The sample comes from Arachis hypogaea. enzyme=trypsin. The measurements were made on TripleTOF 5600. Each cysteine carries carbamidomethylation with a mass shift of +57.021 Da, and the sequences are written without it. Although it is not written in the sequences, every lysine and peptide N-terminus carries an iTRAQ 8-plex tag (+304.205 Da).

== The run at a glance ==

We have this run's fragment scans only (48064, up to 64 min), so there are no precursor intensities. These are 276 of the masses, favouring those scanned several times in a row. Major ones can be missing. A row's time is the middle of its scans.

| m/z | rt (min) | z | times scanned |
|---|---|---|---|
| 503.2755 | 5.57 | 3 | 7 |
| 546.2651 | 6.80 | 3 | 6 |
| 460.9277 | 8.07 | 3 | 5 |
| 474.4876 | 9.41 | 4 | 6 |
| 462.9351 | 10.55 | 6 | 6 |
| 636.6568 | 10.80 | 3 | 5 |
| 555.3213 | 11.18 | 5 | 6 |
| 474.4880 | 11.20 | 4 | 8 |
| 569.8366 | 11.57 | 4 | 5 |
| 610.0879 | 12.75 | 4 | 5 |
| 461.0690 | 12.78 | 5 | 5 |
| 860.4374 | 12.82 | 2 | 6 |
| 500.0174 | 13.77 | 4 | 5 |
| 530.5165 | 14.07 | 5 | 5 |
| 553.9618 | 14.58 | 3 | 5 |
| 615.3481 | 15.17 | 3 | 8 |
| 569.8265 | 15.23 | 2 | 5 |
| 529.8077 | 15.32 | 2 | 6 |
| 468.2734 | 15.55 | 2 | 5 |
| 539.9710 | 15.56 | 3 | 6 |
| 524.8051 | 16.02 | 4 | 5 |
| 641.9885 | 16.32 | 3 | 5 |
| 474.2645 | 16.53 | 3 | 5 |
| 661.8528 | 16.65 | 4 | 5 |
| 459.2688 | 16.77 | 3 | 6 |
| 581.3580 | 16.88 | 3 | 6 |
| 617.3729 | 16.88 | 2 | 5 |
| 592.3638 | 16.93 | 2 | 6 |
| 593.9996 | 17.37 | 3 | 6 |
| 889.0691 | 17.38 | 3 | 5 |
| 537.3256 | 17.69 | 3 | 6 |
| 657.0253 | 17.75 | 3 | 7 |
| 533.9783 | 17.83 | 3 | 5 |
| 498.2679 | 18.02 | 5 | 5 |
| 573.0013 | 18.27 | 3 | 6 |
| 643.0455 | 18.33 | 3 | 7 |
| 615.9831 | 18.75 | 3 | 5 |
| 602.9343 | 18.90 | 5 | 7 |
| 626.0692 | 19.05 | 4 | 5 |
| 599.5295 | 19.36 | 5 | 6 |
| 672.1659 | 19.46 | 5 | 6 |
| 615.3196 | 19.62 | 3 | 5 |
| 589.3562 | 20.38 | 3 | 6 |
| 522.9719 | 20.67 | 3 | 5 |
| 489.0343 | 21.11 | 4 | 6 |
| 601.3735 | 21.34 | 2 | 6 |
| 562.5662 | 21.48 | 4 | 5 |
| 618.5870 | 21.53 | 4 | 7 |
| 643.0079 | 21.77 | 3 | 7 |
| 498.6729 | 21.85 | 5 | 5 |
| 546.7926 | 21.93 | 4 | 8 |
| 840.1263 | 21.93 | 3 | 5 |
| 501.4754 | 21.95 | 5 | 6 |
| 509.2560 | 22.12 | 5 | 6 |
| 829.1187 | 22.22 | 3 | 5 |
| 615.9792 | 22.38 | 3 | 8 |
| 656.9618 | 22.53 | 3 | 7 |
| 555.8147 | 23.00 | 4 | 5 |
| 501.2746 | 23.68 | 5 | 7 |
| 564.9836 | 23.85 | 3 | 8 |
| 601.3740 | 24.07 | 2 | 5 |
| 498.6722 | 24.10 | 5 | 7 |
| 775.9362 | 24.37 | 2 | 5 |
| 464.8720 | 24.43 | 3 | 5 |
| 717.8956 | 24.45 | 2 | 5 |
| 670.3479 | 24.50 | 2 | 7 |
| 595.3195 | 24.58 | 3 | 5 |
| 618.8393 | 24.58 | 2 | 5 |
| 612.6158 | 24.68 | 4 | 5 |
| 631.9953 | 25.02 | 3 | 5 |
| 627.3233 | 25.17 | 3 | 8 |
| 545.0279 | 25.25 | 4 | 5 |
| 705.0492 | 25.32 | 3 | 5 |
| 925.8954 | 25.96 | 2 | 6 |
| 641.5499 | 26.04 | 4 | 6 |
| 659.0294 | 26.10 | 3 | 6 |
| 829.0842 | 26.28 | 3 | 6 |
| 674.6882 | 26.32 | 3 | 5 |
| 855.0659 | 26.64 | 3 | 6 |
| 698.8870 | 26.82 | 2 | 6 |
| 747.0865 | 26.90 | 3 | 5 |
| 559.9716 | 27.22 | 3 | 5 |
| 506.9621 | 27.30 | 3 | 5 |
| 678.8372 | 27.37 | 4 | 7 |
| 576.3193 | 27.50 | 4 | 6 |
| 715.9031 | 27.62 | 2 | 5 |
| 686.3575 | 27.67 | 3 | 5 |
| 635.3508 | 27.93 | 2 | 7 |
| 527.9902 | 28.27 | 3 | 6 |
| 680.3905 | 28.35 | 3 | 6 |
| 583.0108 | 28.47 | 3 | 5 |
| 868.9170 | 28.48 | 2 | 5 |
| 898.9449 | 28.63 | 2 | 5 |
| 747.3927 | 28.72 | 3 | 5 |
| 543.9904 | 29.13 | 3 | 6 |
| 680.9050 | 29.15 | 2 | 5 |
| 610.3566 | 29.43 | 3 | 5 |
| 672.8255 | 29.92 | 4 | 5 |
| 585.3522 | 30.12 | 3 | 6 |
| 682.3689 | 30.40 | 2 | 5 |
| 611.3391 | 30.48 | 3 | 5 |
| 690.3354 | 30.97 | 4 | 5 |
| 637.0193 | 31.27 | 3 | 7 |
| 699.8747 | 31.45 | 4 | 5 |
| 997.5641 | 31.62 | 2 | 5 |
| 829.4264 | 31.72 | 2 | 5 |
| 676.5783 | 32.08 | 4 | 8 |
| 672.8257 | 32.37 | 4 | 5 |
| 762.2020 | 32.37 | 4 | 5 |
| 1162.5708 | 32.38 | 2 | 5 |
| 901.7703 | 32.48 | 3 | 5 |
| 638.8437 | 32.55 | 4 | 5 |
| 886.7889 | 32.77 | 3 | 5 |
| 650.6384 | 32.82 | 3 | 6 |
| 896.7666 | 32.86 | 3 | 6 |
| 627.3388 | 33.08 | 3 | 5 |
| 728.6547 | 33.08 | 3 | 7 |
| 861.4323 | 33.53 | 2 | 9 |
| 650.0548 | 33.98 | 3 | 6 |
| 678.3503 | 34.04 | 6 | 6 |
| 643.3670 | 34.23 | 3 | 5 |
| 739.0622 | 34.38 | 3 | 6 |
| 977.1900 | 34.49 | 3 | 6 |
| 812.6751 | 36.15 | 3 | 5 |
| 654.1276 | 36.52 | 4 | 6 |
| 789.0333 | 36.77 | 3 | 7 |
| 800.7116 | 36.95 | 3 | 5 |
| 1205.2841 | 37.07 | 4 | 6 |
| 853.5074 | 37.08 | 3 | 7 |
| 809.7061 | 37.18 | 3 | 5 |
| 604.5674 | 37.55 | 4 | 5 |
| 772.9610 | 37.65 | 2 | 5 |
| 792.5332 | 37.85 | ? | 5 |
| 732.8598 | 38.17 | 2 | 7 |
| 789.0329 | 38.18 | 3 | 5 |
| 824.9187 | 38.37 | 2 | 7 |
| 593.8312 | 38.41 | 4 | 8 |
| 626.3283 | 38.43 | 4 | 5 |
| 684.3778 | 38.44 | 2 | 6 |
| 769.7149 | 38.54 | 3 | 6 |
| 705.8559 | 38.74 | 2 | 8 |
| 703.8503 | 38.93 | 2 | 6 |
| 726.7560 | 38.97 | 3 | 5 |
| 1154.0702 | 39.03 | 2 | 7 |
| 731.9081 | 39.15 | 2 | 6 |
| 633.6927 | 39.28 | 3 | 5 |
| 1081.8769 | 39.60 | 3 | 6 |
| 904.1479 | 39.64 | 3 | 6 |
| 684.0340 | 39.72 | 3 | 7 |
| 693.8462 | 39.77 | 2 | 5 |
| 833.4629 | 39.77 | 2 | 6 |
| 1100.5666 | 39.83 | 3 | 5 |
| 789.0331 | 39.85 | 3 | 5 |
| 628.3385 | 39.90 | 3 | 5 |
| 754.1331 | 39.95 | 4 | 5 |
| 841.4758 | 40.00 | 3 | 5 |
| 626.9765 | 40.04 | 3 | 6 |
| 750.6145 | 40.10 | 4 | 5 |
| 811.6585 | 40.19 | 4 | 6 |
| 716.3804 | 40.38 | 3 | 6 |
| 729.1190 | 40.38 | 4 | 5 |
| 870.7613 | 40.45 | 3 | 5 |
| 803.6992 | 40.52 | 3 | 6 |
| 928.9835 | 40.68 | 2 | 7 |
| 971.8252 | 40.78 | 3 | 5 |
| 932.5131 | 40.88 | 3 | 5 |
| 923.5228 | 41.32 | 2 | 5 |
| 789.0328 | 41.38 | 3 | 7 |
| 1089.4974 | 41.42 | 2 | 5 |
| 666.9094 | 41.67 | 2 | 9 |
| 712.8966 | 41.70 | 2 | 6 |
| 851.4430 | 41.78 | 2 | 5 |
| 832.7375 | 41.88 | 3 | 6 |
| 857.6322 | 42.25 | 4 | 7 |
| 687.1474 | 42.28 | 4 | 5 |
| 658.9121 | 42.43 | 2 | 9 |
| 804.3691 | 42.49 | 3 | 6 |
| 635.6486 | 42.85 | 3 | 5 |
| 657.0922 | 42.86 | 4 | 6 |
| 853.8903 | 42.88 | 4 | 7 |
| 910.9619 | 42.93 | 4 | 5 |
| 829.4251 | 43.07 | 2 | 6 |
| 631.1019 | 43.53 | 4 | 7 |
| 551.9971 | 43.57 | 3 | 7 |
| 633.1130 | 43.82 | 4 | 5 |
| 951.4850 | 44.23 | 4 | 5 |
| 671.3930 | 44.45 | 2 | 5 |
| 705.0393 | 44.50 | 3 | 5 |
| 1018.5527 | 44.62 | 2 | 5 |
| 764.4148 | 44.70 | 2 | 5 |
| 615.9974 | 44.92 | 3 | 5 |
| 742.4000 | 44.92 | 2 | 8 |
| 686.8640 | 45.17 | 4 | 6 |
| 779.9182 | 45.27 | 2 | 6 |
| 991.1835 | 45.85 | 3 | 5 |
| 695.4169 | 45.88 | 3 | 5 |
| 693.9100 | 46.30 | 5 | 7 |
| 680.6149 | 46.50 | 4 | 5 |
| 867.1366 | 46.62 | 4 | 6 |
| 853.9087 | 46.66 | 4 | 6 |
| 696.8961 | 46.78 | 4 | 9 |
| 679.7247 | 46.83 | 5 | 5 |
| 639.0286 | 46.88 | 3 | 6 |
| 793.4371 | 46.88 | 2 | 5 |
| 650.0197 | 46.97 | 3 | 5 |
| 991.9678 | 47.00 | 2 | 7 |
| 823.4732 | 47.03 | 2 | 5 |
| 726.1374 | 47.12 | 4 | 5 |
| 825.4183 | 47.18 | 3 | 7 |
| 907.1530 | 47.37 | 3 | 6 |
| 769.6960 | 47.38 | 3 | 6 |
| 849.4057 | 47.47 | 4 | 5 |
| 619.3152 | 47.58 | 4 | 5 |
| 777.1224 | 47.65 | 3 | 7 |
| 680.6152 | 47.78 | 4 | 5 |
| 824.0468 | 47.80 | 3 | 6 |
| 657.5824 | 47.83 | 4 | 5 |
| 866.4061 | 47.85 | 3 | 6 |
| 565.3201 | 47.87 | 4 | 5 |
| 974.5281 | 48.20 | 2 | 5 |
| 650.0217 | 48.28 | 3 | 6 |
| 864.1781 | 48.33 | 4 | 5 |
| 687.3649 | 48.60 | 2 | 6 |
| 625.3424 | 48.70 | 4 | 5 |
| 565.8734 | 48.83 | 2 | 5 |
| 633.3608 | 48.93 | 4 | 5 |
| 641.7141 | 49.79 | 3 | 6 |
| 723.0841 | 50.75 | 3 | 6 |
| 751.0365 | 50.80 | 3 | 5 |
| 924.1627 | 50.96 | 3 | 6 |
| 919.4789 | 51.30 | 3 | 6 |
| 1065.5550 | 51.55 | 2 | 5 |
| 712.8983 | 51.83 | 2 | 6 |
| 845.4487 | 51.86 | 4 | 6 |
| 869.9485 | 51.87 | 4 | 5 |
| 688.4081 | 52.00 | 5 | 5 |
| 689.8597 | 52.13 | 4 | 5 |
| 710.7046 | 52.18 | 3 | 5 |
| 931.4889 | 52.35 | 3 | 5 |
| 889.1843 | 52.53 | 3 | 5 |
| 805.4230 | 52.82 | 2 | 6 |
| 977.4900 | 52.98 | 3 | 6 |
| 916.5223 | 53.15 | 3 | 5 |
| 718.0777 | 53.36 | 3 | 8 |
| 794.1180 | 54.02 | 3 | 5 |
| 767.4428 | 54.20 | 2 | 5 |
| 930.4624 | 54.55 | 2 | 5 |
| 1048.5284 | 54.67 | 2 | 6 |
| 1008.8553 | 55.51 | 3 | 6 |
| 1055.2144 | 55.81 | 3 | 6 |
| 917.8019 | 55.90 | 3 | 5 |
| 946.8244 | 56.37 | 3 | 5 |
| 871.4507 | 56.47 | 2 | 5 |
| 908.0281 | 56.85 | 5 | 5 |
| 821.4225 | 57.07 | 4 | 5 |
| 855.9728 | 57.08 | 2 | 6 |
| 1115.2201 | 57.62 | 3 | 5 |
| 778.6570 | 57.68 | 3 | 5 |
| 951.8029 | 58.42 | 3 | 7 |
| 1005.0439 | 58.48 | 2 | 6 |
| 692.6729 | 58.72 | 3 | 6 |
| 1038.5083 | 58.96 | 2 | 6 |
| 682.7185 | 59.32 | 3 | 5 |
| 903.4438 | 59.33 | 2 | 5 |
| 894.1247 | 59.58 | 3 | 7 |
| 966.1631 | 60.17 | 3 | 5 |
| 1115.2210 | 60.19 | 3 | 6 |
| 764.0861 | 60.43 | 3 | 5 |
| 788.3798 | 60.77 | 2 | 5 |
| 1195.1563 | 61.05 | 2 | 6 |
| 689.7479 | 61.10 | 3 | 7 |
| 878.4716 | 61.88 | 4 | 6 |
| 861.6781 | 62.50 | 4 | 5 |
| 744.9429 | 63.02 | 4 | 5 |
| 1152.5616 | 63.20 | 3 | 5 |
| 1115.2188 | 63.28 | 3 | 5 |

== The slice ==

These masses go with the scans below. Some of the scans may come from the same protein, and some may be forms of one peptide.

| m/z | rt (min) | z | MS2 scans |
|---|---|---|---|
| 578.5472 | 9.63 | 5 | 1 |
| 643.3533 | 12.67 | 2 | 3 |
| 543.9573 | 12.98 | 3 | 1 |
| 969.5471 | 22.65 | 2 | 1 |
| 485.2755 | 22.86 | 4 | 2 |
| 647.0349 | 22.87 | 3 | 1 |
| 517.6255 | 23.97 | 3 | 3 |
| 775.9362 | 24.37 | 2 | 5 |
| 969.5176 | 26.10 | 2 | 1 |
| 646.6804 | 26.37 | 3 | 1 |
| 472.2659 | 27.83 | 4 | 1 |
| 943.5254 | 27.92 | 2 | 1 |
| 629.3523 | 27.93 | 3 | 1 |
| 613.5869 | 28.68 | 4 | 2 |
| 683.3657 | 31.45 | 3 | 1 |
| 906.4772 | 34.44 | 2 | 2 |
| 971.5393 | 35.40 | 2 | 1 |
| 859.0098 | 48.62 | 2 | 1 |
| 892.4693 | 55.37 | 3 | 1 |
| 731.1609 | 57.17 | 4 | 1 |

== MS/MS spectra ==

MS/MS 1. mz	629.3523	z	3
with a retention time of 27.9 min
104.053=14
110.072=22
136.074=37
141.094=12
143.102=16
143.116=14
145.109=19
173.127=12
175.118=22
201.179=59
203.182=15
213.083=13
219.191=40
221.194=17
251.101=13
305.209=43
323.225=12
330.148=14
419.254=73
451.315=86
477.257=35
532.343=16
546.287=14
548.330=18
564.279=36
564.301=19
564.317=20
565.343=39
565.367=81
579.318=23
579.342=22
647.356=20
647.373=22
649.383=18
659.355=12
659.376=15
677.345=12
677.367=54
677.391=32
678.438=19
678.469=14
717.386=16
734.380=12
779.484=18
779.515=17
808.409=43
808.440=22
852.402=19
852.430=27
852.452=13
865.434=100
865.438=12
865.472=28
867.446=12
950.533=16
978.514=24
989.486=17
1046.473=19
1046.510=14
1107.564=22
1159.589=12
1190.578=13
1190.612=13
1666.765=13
Identified fragments: 451.315 [y1+] | 565.367 [y2+] | 678.438 [y3+] | 779.484 [y4+] | 477.257 [b2+] | 564.279 [b3+] | 677.367 [b4+] | 808.409 [b5+] | 865.438 [b6+] | 978.514 [b7+] | 1107.564 [b8+] | 548.330 [y2-NH3+] | 546.287 [b3-H2O+] | 659.355 [b4-H2O+] | 1190.612 [b9-H2O+] | 104.053 [immonium M] | 305.209 [intact tag]
Possible peptides:
1) GDSLMGLETLNK	99%
Source protein: Uncharacterized protein (Ahy_Scaffold1g106888, A0A444WSZ1)

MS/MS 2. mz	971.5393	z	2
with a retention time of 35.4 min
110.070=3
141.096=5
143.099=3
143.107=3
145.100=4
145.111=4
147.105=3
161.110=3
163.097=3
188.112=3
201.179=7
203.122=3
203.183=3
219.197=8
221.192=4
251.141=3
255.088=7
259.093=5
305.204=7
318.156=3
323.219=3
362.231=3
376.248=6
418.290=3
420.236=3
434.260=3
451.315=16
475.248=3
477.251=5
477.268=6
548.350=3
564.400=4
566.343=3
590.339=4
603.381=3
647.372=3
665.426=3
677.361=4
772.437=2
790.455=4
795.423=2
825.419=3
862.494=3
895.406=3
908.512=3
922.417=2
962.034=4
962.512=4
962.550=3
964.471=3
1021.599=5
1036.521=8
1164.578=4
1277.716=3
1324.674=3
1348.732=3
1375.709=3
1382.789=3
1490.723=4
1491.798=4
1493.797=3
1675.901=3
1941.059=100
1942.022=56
Identified fragments: 451.315 [y1+] | 566.343 [y2+] | 362.231 [b1+] | 590.339 [b3+] | 790.455 [b5+] | 1036.521 [b7+] | 1164.578 [b8+] | 772.437 [b5-H2O+]
Possible peptides:
1) GDLSIMDQLVDK	99%
Source protein: Peptidase A1 domain-containing protein (Ahy_A01g003510, A0A445ET56)

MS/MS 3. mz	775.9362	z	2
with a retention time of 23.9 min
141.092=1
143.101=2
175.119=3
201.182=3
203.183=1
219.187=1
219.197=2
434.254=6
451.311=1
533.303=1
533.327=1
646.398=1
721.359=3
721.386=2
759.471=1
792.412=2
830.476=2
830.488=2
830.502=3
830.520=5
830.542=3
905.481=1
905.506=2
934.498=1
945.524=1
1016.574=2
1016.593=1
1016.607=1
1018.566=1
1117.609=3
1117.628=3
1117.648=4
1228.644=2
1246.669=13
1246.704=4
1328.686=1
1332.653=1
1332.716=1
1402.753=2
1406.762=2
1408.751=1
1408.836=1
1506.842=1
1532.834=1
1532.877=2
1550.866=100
Identified fragments: 175.119 [y1+] | 533.303 [y5+] | 646.398 [y6+] | 759.471 [y7+] | 830.502 [y8+] | 945.524 [y9+] | 1016.574 [y10+] | 1117.628 [y11+] | 434.254 [b1+] | 721.359 [b4+] | 792.412 [b5+] | 905.481 [b6+] | 1018.566 [b7+] | 1550.866 [precursor+]
Possible peptides:
1) ETADALISTGLR	90%
Source protein: Alpha-galactosidase (Ahy_B10g104153, A0A444X4U2)

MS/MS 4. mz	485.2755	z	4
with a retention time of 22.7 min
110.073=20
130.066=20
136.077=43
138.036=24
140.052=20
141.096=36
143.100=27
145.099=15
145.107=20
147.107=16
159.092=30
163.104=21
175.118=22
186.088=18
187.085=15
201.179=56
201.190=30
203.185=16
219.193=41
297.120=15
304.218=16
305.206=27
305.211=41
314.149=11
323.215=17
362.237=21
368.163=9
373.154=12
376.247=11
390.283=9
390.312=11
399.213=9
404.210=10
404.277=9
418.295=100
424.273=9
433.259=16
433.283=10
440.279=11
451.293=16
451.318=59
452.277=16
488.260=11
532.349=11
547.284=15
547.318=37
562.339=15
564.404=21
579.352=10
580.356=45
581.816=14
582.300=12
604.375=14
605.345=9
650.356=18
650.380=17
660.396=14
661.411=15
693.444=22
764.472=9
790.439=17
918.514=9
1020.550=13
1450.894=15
Identified fragments: 451.318 [y1+] | 580.356 [y2+] | 693.444 [y3+] | 764.472 [y4+] | 418.295 [b1+] | 604.375 [b2+] | 790.439 [b4+] | 159.092 [immonium W] | 305.211 [intact tag]
Possible peptides:
1) IWGEQGQAALEK	99%
Source protein: NEDD8-activating enzyme E1 regulatory subunit (Ahy_B03g067133, A0A445A5W6)

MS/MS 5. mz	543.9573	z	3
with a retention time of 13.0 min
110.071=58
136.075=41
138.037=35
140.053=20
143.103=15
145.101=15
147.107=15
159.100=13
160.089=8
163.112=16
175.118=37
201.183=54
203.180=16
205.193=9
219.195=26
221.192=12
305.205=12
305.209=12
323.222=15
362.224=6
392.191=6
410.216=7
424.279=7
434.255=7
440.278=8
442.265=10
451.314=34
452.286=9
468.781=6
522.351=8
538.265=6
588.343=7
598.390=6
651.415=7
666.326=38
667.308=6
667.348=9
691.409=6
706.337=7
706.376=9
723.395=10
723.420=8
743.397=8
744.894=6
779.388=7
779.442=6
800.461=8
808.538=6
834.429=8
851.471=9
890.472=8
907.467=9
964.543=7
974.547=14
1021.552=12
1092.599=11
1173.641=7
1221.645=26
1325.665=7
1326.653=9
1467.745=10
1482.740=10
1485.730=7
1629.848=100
Identified fragments: 175.118 [y1+] | 538.265 [y4+] | 666.326 [y6+] | 907.467 [y8+] | 452.286 [b1+] | 723.420 [b3+] | 851.471 [b4+] | 964.543 [b5+] | 1092.599 [b7+] | 1221.645 [b8+] | 392.191 [y3-NH3+] | 706.376 [b3-NH3+] | 834.429 [b4-NH3+] | 424.279 [a1+] | 136.075 [immonium Y]
Possible peptides:
1) FRDQIGAEYAR	99%
Source protein: Basic secretory protease (Ahy_A09g042186, A0A445BF66)

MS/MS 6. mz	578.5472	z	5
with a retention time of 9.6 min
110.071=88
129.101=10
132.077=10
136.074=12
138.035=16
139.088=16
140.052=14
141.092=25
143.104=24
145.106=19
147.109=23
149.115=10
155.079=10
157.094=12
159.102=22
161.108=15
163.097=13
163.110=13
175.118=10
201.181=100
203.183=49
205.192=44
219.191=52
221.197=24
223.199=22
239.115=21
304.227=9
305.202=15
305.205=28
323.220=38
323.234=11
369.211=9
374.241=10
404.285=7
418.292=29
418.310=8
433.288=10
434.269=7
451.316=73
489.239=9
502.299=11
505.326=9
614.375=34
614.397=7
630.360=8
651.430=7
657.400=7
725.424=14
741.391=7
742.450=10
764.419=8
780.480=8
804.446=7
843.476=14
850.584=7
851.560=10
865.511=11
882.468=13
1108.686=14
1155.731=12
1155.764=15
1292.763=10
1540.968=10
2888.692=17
Identified fragments: 451.316 [y1+] | 614.375 [y2+] | 742.450 [y3+] | 843.476 [y4+] | 418.292 [b1+] | 850.584 [b2+] | 1108.686 [b4+] | 1540.968 [b5+] | 725.424 [y3-NH3+] | 2888.692 [precursor+] | 369.211 [PGLT internal] | 110.071 [immonium H] | 136.074 [immonium Y]
Possible peptides:
1) LKEEKPGLTHTQYK	95%
Source protein: Coiled-coil domain-containing protein (Ahy_B09g099519, A0A444XTY9)

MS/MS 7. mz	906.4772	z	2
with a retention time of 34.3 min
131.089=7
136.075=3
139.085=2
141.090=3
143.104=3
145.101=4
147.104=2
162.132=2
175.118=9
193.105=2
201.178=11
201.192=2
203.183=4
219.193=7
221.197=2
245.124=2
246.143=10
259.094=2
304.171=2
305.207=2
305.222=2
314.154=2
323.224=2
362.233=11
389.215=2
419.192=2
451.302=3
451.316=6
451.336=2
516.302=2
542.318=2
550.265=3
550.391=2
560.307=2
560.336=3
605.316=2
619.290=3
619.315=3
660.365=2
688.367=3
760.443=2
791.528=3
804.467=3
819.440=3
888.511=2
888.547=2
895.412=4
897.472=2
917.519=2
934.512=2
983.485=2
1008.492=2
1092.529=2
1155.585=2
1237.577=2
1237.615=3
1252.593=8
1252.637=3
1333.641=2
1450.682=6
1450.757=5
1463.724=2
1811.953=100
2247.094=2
Identified fragments: 175.118 [y1+] | 389.215 [y3+] | 619.315 [y5+] | 895.412 [y7+] | 1008.492 [y8+] | 1155.585 [y9+] | 1252.637 [y10+] | 362.233 [b1+] | 560.336 [b3+] | 804.467 [b5+] | 542.318 [b3-H2O+] | 897.472 [precursor-H2O++] | 1811.953 [precursor+]
Possible peptides:
1) GPTPFLFETEVDR	90%
Source protein: Uncharacterized protein (Ahy_Scaffold1g106888, A0A444WSZ1)

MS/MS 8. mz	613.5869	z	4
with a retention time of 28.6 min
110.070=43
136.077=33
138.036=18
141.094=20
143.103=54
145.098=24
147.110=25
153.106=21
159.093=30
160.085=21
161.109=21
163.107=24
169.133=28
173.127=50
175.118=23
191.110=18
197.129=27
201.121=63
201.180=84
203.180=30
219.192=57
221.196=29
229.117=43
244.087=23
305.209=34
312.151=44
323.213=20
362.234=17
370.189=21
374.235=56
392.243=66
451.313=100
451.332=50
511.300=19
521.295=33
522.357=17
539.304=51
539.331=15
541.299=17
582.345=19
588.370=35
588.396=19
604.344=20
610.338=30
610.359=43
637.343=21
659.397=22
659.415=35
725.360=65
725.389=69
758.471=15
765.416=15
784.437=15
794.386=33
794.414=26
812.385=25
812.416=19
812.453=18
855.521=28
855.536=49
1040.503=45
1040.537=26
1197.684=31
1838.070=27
Identified fragments: 451.313 [y1+] | 588.370 [y2+] | 659.415 [y3+] | 758.471 [y4+] | 855.536 [y5+] | 1197.684 [y8+] | 392.243 [b1+] | 539.304 [b2+] | 610.359 [b3+] | 725.389 [b4+] | 812.416 [b5+] | 1040.537 [b7+] | 541.299 [y7-NH3++] | 521.295 [b2-H2O+] | 794.386 [b5-H2O+] | 582.345 [a3+] | 110.070 [immonium H]
Possible peptides:
1) SFADSIDLTVQDPVAHK	99%
Source protein: NEDD8-activating enzyme E1 regulatory subunit (Ahy_B03g067133, A0A445A5W6)

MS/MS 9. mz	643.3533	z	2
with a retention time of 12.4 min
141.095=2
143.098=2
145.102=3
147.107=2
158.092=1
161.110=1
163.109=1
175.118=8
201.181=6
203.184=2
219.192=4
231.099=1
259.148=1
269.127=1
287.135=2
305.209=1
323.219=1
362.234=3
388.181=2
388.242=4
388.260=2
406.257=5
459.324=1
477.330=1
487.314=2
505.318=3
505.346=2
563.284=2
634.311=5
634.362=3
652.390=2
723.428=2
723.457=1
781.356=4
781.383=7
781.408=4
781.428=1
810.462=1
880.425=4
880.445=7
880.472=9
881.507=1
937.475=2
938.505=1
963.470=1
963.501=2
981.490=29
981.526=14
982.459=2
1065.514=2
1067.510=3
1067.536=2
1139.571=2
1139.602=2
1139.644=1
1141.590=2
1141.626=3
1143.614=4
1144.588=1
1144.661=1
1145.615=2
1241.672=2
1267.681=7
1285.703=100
Identified fragments: 175.118 [y1+] | 563.284 [y5+] | 634.311 [y6+] | 781.383 [y7+] | 880.445 [y8+] | 406.257 [b1+] | 505.318 [b2+] | 652.390 [b3+] | 723.428 [b4+] | 810.462 [b5+] | 881.507 [b6+] | 158.092 [y1-NH3+] | 287.135 [y2-NH3+] | 388.181 [y3-NH3+] | 487.314 [b2-H2O+] | 477.330 [a2+] | 1285.703 [precursor+] | 305.209 [intact tag]
Possible peptides:
1) TVFASATER	99%
Source protein: Proteasome subunit beta (Ahy_A02g006243, A0A445E9A2)

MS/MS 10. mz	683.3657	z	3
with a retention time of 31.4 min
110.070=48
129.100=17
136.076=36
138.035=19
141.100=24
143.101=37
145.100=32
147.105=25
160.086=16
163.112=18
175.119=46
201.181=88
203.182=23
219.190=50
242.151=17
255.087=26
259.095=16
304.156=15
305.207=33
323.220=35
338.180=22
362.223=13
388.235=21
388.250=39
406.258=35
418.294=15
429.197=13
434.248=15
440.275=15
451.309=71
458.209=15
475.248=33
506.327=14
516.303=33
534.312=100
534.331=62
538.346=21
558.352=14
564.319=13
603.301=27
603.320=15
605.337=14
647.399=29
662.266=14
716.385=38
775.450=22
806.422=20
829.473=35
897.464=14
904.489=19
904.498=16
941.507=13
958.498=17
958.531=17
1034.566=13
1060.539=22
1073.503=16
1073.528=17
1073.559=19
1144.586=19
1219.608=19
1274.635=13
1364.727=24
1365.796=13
Identified fragments: 175.119 [y1+] | 338.180 [y2+] | 475.248 [y3+] | 603.301 [y4+] | 716.385 [y5+] | 829.473 [y6+] | 958.498 [y7+] | 1073.528 [y8+] | 1144.586 [y9+] | 406.258 [b1+] | 534.312 [b2+] | 647.399 [b3+] | 775.450 [b4+] | 904.498 [b5+] | 1219.608 [b8+] | 458.209 [y3-NH3+] | 516.303 [b2-H2O+] | 958.531 [b6-NH3+] | 506.327 [a2+] | 429.197 [ADEL internal] | 110.070 [immonium H] | 136.076 [immonium Y]
Possible peptides:
1) TQLQEADELLQHYR	90%
Source protein: Uncharacterized protein (Ahy_B03g061813, A0A444ZS67)

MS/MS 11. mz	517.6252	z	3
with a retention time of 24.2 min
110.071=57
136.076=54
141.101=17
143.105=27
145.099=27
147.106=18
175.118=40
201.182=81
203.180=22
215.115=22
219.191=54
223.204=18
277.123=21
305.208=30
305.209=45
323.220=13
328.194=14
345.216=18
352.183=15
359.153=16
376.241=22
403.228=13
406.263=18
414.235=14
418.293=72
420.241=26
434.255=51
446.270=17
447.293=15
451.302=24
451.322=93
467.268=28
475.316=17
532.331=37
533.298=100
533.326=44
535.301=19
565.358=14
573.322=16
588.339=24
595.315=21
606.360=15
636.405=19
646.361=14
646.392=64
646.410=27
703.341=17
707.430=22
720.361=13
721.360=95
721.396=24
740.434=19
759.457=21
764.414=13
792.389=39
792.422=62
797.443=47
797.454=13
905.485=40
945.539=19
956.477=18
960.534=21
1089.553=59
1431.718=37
Same neutral mass as scan 3, in a different charge state and at about the same time. The peaks in common include scan 3's b1+, b4+, b6+, y1+, y5+, y6+, y7+ and y9+.
Identified fragments: 175.118 [y1+] | 446.270 [y4+] | 533.298 [y5+] | 646.392 [y6+] | 759.457 [y7+] | 945.539 [y9+] | 434.255 [b1+] | 535.301 [b2+] | 721.360 [b4+] | 792.389 [b5+] | 905.485 [b6+] | 328.194 [y3-NH3+] | 588.339 [b3-H2O+] | 406.263 [a1+] | 359.153 [TADA internal] | 305.209 [intact tag]
Possible peptides:
1) ETADALISTGLR	99%
Source protein: Alpha-galactosidase (Ahy_B10g104153, A0A444X4U2)

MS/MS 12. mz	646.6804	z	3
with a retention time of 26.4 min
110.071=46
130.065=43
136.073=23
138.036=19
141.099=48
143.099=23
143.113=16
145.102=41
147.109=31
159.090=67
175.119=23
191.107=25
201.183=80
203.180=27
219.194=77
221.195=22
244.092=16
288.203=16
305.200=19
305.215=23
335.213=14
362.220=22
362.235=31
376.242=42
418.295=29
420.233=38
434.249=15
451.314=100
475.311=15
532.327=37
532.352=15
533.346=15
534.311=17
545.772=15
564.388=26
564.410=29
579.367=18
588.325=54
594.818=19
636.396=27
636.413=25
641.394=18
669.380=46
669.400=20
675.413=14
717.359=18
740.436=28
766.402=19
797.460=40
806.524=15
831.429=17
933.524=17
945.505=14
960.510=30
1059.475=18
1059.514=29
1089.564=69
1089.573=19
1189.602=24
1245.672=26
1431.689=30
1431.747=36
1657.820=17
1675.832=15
Identified fragments: 451.314 [y1+] | 564.410 [y2+] | 362.235 [b1+] | 588.325 [b3+] | 831.429 [b5+] | 1059.514 [b8+] | 159.090 [immonium W]
Possible peptides:
1) GPEWGGGNWEIK	99%
Source protein: Uncharacterized protein (Ahy_Scaffold1g106888, A0A444WSZ1)
Likely co-fragmented peptide: AVGHAGYEVGADVSGVVAGGAK, 4+, precursor 645.60. Ions: 636.396 [y4+] | 669.400 [b4+] | 740.436 [b5+] | 797.460 [b6+] | 1089.564 [b8+]

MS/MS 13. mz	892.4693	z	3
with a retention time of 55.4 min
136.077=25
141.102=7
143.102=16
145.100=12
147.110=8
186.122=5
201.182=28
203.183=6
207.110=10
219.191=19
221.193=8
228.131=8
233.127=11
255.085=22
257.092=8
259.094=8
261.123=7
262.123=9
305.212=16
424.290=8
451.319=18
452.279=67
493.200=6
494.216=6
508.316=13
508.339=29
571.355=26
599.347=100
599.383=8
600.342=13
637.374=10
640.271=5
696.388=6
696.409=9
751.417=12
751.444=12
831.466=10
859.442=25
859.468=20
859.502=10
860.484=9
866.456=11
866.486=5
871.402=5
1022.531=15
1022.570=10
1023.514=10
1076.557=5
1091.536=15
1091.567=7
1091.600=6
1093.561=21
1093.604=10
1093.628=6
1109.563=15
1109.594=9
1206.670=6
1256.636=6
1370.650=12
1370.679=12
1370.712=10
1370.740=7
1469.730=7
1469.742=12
Identified fragments: 451.319 [y1+] | 508.339 [y2+] | 637.374 [y3+] | 751.417 [y4+] | 866.456 [y5+] | 1093.561 [y8+] | 1206.670 [y9+] | 452.279 [b1+] | 599.347 [b2+] | 696.409 [b3+] | 859.468 [b4+] | 1022.531 [b5+] | 1109.563 [b6+] | 1256.636 [b7+] | 1370.679 [b8+] | 1469.742 [b9+] | 1076.557 [y8-NH3+] | 1091.536 [b6-H2O+] | 424.290 [a1+] | 571.355 [a2+] | 233.127 [PY-CO internal] | 261.123 [PY internal] | 136.077 [immonium Y] | 305.212 [intact tag]
Possible peptides:
1) FFPYYSFNVLGGLDNEGK	99%
Source protein: Proteasome subunit beta (Ahy_A02g006243, A0A445E9A2)

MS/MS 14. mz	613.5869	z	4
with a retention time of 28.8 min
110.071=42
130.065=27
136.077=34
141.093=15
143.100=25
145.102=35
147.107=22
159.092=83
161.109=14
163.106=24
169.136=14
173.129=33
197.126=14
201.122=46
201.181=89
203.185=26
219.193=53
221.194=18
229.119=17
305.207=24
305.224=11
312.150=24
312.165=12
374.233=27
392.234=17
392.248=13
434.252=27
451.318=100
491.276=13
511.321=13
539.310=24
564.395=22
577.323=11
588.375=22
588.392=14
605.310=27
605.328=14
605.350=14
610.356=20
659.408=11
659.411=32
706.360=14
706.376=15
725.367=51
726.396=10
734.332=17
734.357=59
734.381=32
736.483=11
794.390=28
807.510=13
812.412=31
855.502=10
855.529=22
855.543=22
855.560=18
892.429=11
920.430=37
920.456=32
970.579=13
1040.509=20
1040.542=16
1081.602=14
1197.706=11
The same precursor as scan 8 and at about the same time. The peaks in common include that scan's b2+, b3+, b5+, y1+, y2+, y3+, y5+ and y8+.
Identified fragments: 451.318 [y1+] | 588.375 [y2+] | 659.411 [y3+] | 855.529 [y5+] | 970.579 [y6+] | 1197.706 [y8+] | 392.248 [b1+] | 539.310 [b2+] | 610.356 [b3+] | 725.367 [b4+] | 812.412 [b5+] | 1040.509 [b7+] | 1081.602 [y7-NH3+] | 794.390 [b5-H2O+] | 511.321 [a2+] | 110.071 [immonium H]
Possible peptides:
1) SFADSIDLTVQDPVAHK	99%
Source protein: NEDD8-activating enzyme E1 regulatory subunit (Ahy_B03g067133, A0A445A5W6)

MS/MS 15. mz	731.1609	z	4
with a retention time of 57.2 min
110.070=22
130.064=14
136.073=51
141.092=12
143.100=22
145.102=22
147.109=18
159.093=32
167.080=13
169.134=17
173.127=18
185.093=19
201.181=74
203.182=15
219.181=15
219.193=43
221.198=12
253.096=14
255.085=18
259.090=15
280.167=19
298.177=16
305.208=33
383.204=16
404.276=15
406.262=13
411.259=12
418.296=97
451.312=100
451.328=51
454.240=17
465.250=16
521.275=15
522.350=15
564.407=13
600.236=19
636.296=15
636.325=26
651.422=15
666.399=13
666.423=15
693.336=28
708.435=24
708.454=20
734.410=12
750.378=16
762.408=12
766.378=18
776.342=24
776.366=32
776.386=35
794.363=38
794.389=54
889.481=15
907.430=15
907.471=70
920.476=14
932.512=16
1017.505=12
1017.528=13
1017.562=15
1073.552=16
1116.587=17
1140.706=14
Identified fragments: 451.312 [y1+] | 564.407 [y2+] | 651.422 [y3+] | 708.454 [y4+] | 1140.706 [y8+] | 406.262 [b1+] | 636.325 [b3+] | 693.336 [b4+] | 794.389 [b5+] | 907.471 [b6+] | 776.366 [b5-H2O+] | 1073.552 [b8-H2O+] | 280.167 [IPS-H2O internal] | 298.177 [IPS internal] | 411.259 [IPSI internal] | 465.250 [IVDH internal] | 110.070 [immonium H] | 136.073 [immonium Y]
Possible peptides:
1) TDDGTIPSIIVDHIGVYLGSIK	90%
Source protein: Uncharacterized protein (Ahy_Scaffold1g106888, A0A444WSZ1)

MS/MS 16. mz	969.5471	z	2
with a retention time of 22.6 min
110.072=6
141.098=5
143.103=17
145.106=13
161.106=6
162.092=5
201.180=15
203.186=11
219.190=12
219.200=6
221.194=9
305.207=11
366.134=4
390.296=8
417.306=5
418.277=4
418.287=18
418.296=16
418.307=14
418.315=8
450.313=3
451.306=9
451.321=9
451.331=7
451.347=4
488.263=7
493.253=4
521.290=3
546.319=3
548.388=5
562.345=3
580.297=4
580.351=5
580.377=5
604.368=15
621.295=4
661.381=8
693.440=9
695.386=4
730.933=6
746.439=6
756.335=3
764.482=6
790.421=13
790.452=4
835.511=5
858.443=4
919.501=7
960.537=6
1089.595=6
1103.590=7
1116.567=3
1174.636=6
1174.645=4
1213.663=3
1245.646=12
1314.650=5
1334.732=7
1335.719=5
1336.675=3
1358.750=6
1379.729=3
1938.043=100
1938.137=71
The same neutral mass as scan 4, in a different charge state and at about the same time. The peaks in common include that scan's b1+, b2+, b4+, y1+, y2+, y3+ and y4+.
Identified fragments: 451.321 [y1+] | 580.351 [y2+] | 693.440 [y3+] | 764.482 [y4+] | 835.511 [y5+] | 1334.732 [y10+] | 418.296 [b1+] | 604.368 [b2+] | 790.452 [b4+] | 1103.590 [b7+] | 1174.636 [b8+] | 1245.646 [b9+] | 1358.750 [b10+] | 562.345 [y2-H2O+] | 390.296 [a1+] | 960.537 [precursor-H2O++]
Possible peptides:
1) IWGEQGQAALEK	99%
Source protein: NEDD8-activating enzyme E1 regulatory subunit (Ahy_B03g067133, A0A445A5W6)

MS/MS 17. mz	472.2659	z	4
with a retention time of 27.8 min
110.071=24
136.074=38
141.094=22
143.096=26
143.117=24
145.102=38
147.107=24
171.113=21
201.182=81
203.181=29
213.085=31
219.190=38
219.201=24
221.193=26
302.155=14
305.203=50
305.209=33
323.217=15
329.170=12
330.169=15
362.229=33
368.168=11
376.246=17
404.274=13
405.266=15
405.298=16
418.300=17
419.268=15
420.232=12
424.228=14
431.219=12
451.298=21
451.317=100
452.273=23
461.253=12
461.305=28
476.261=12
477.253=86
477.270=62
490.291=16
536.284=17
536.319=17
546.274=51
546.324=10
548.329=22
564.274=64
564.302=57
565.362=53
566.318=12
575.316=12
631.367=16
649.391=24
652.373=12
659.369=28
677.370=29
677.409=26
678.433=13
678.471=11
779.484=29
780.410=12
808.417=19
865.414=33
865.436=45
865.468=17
The same neutral mass as scan 1, in a different charge state and at about the same time. The peaks in common include scan 1's b2+, b4+, b5+, b6+, y1+, y2+, y3+ and y4+.
Identified fragments: 451.317 [y1+] | 565.362 [y2+] | 678.433 [y3+] | 779.484 [y4+] | 362.229 [b1+] | 477.253 [b2+] | 564.302 [b3+] | 677.370 [b4+] | 808.417 [b5+] | 865.436 [b6+] | 548.329 [y2-NH3+] | 546.274 [b3-H2O+] | 659.369 [b4-H2O+] | 536.284 [a3+] | 305.209 [intact tag]
Possible peptides:
1) GDSLMGLETLNK	99%
Source protein: Uncharacterized protein (Ahy_Scaffold1g106888, A0A444WSZ1)

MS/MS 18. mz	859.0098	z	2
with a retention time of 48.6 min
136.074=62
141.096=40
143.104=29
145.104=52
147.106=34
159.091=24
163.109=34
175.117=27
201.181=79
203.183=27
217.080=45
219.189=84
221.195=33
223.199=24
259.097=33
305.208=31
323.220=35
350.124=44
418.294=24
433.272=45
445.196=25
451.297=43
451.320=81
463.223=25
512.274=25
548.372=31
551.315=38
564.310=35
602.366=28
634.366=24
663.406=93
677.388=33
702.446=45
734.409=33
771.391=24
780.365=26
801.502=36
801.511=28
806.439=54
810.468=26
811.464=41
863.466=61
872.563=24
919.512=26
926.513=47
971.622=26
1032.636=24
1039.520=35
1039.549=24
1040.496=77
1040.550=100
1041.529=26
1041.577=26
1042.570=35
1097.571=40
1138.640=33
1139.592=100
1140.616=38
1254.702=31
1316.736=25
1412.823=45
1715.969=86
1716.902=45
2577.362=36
Identified fragments: 451.320 [y1+] | 433.272 [b1+] | 564.310 [b2+] | 677.388 [b3+] | 806.439 [b4+] | 919.512 [b5+] | 634.366 [y8-NH3++]
Possible peptides:
1) QMLELLFSK	75%
Source protein: Uncharacterized protein (Ahy_Scaffold1g106888, A0A444WSZ1), if the peptide is right

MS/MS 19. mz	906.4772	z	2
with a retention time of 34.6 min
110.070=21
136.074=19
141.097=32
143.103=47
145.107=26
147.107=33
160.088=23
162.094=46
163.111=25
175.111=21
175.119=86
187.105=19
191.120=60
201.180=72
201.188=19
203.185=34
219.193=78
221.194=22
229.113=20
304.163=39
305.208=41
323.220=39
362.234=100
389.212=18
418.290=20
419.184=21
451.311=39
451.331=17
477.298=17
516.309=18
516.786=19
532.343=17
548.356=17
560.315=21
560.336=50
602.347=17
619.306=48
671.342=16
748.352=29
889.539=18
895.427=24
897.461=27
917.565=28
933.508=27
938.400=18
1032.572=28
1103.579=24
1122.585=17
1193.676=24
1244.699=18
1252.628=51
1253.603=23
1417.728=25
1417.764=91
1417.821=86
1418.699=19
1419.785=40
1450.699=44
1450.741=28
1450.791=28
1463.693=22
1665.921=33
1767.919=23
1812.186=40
Same precursor as scan 7 and at about the same time. Recurring here: scan 7's b1+, b3+, y1+, y3+, y5+, y7+ and y10+.
Identified fragments: 175.119 [y1+] | 389.212 [y3+] | 619.306 [y5+] | 748.352 [y6+] | 895.427 [y7+] | 1252.628 [y10+] | 1450.741 [y12+] | 362.234 [b1+] | 560.336 [b3+] | 532.343 [a3+] | 897.461 [precursor-H2O++]
Possible peptides:
1) GPTPFLFETEVDR	99%
Source protein: Uncharacterized protein (Ahy_Scaffold1g106888, A0A444WSZ1)

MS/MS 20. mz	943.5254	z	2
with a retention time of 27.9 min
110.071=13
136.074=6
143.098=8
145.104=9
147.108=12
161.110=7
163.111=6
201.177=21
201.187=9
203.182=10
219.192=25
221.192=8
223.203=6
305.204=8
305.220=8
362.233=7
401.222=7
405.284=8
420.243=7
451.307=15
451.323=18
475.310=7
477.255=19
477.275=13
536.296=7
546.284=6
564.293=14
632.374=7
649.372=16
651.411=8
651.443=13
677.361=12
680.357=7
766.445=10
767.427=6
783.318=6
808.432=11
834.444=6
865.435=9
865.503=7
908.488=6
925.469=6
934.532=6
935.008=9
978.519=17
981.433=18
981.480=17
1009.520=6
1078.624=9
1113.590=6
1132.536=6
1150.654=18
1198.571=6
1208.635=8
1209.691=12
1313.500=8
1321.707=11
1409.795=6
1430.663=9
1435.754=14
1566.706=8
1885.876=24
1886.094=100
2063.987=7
Same neutral mass as scan 1, at another charge and at about the same time. Shared peaks include scan 1's b2+, b3+, b6+, b7+ and y1+.
Identified fragments: 451.323 [y1+] | 1078.624 [y7+] | 1209.691 [y8+] | 1409.795 [y10+] | 362.233 [b1+] | 477.255 [b2+] | 564.293 [b3+] | 808.432 [b5+] | 865.435 [b6+] | 978.519 [b7+] | 1208.635 [b9+] | 1321.707 [b10+] | 1435.754 [b11+] | 546.284 [b3-H2O+] | 536.296 [a3+] | 934.532 [precursor-H2O++] | 935.008 [precursor-NH3++]
Possible peptides:
1) GDSLMGLETLNK	99%
Source protein: Uncharacterized protein (Ahy_Scaffold1g106888, A0A444WSZ1)

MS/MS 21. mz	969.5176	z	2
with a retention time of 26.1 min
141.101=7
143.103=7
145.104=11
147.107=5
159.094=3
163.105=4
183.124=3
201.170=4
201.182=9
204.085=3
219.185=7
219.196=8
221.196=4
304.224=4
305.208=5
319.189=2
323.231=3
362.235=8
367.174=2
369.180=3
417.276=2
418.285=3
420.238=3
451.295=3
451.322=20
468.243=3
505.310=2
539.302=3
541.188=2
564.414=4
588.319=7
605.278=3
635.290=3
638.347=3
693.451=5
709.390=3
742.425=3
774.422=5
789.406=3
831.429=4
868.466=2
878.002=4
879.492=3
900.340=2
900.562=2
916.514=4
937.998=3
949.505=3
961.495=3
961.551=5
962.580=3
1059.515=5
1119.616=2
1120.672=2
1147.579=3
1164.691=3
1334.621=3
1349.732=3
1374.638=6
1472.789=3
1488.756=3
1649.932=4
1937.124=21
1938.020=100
Same neutral mass as scan 12, in a different charge state and at about the same time. Recurring here: that scan's b1+, b3+, b5+, b8+ and y1+.
Identified fragments: 451.322 [y1+] | 693.451 [y3+] | 362.235 [b1+] | 588.319 [b3+] | 774.422 [b4+] | 831.429 [b5+] | 1059.515 [b8+] | 1374.638 [b10+] | 159.094 [immonium W]
Possible peptides:
1) GPEWGGGNWEIK	99%
Source protein: Uncharacterized protein (Ahy_Scaffold1g106888, A0A444WSZ1)

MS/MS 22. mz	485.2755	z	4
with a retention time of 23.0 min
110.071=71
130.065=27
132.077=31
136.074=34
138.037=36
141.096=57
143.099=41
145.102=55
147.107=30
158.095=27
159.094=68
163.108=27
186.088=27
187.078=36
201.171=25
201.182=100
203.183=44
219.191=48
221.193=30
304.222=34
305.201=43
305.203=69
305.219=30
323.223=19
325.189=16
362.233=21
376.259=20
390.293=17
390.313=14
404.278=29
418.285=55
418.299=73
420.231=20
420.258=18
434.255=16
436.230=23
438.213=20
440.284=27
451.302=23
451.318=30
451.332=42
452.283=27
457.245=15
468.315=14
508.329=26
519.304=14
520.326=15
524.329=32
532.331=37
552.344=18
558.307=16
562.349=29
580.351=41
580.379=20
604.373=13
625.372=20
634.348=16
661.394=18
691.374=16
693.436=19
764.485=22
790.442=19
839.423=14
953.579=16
Same precursor as scan 4 and at about the same time. Shared peaks include scan 4's b1+, b2+, b4+, y1+, y2+, y3+ and y4+.
Identified fragments: 451.318 [y1+] | 580.351 [y2+] | 693.436 [y3+] | 764.485 [y4+] | 418.299 [b1+] | 604.373 [b2+] | 661.394 [b3+] | 790.442 [b4+] | 562.349 [y2-H2O+] | 159.094 [immonium W]
Possible peptides:
1) IWGEQGQAALEK	99%
Source protein: NEDD8-activating enzyme E1 regulatory subunit (Ahy_B03g067133, A0A445A5W6)

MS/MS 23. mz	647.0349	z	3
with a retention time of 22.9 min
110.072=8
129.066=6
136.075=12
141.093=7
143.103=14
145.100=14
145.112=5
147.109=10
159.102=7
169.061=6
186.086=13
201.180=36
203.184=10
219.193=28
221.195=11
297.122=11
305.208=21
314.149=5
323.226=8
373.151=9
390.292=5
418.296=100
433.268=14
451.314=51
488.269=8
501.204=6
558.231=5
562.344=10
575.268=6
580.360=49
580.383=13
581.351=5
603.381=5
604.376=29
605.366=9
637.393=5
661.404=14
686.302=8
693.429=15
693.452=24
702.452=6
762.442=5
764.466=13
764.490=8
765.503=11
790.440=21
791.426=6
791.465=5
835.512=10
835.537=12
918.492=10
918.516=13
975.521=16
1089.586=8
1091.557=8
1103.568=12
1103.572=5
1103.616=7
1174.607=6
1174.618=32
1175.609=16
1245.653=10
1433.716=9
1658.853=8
Identified fragments: 451.314 [y1+] | 580.360 [y2+] | 693.452 [y3+] | 764.490 [y4+] | 835.512 [y5+] | 418.296 [b1+] | 604.376 [b2+] | 661.404 [b3+] | 790.440 [b4+] | 918.492 [b5+] | 975.521 [b6+] | 1103.572 [b7+] | 1174.618 [b8+] | 1245.653 [b9+] | 562.344 [y2-H2O+] | 762.442 [a4+] | 186.086 [QG internal] | 373.151 [WGE internal]
Possible peptides:
1) IWGEQGQAALEK with an M+1 precursor	99%
Source protein: NEDD8-activating enzyme E1 regulatory subunit (Ahy_B03g067133, A0A445A5W6)

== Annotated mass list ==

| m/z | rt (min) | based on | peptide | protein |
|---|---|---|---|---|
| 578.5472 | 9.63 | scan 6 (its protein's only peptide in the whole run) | LKEEKPGLTHTQYK | Coiled-coil domain-containing protein (A0A444XTY9) (rests on one peptide) |
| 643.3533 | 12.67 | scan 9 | TVFASATER | Proteasome subunit beta (A0A445E9A2) |
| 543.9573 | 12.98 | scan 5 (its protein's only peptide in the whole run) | FRDQIGAEYAR | Basic secretory protease (A0A445BF66) (rests on one peptide) |
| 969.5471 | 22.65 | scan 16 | IWGEQGQAALEK | NEDD8-activating enzyme E1 regulatory subunit (A0A445A5W6) |
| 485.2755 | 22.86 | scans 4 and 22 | IWGEQGQAALEK | NEDD8-activating enzyme E1 regulatory subunit (A0A445A5W6) |
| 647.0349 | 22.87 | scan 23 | IWGEQGQAALEK with an M+1 precursor | NEDD8-activating enzyme E1 regulatory subunit (A0A445A5W6) |
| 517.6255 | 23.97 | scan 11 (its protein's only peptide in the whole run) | ETADALISTGLR | Alpha-galactosidase (A0A444X4U2) (rests on one peptide) |
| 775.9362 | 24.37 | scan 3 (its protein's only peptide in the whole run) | ETADALISTGLR | Alpha-galactosidase (A0A444X4U2) (rests on one peptide) |
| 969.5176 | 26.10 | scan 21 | GPEWGGGNWEIK | Uncharacterized protein (A0A444WSZ1) |
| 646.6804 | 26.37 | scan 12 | GPEWGGGNWEIK | Uncharacterized protein (A0A444WSZ1) |
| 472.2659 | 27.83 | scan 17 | GDSLMGLETLNK | Uncharacterized protein (A0A444WSZ1) |
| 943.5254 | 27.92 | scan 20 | GDSLMGLETLNK | Uncharacterized protein (A0A444WSZ1) |
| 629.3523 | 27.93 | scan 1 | GDSLMGLETLNK | Uncharacterized protein (A0A444WSZ1) |
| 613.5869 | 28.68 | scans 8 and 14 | SFADSIDLTVQDPVAHK | NEDD8-activating enzyme E1 regulatory subunit (A0A445A5W6) |
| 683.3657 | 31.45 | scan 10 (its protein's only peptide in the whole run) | TQLQEADELLQHYR | Uncharacterized protein (A0A444ZS67) (rests on one peptide) |
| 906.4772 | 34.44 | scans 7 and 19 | GPTPFLFETEVDR | Uncharacterized protein (A0A444WSZ1) |
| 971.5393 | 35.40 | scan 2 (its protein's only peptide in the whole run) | GDLSIMDQLVDK | Peptidase A1 domain-containing protein (A0A445ET56) (rests on one peptide) |
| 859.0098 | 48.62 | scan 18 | QMLELLFSK (uncertain) | Uncharacterized protein (A0A444WSZ1), if the peptide is right |
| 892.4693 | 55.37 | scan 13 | FFPYYSFNVLGGLDNEGK | Proteasome subunit beta (A0A445E9A2) |
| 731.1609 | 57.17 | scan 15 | TDDGTIPSIIVDHIGVYLGSIK | Uncharacterized protein (A0A444WSZ1) |

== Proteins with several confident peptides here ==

- Scans 1, 7, 12, 15, 17, 19, 20 and 21: 4 peptides of Uncharacterized protein (Ahy_Scaffold1g106888, A0A444WSZ1). These scans cover residues 614-626, 1006-1017, 1040-1061 and 1109-1120 of its 1618 residues. Scan 18 may belong here too.
- Scans 4, 8, 14, 16, 22 and 23: 2 peptides of NEDD8-activating enzyme E1 regulatory subunit (Ahy_B03g067133, A0A445A5W6). These scans cover residues 14-25 and 189-205 of its 523 residues.
- Scans 9 and 13: 2 peptides of Proteasome subunit beta (Ahy_A02g006243, A0A445E9A2). These scans cover residues 107-124 and 187-195 of its 223 residues.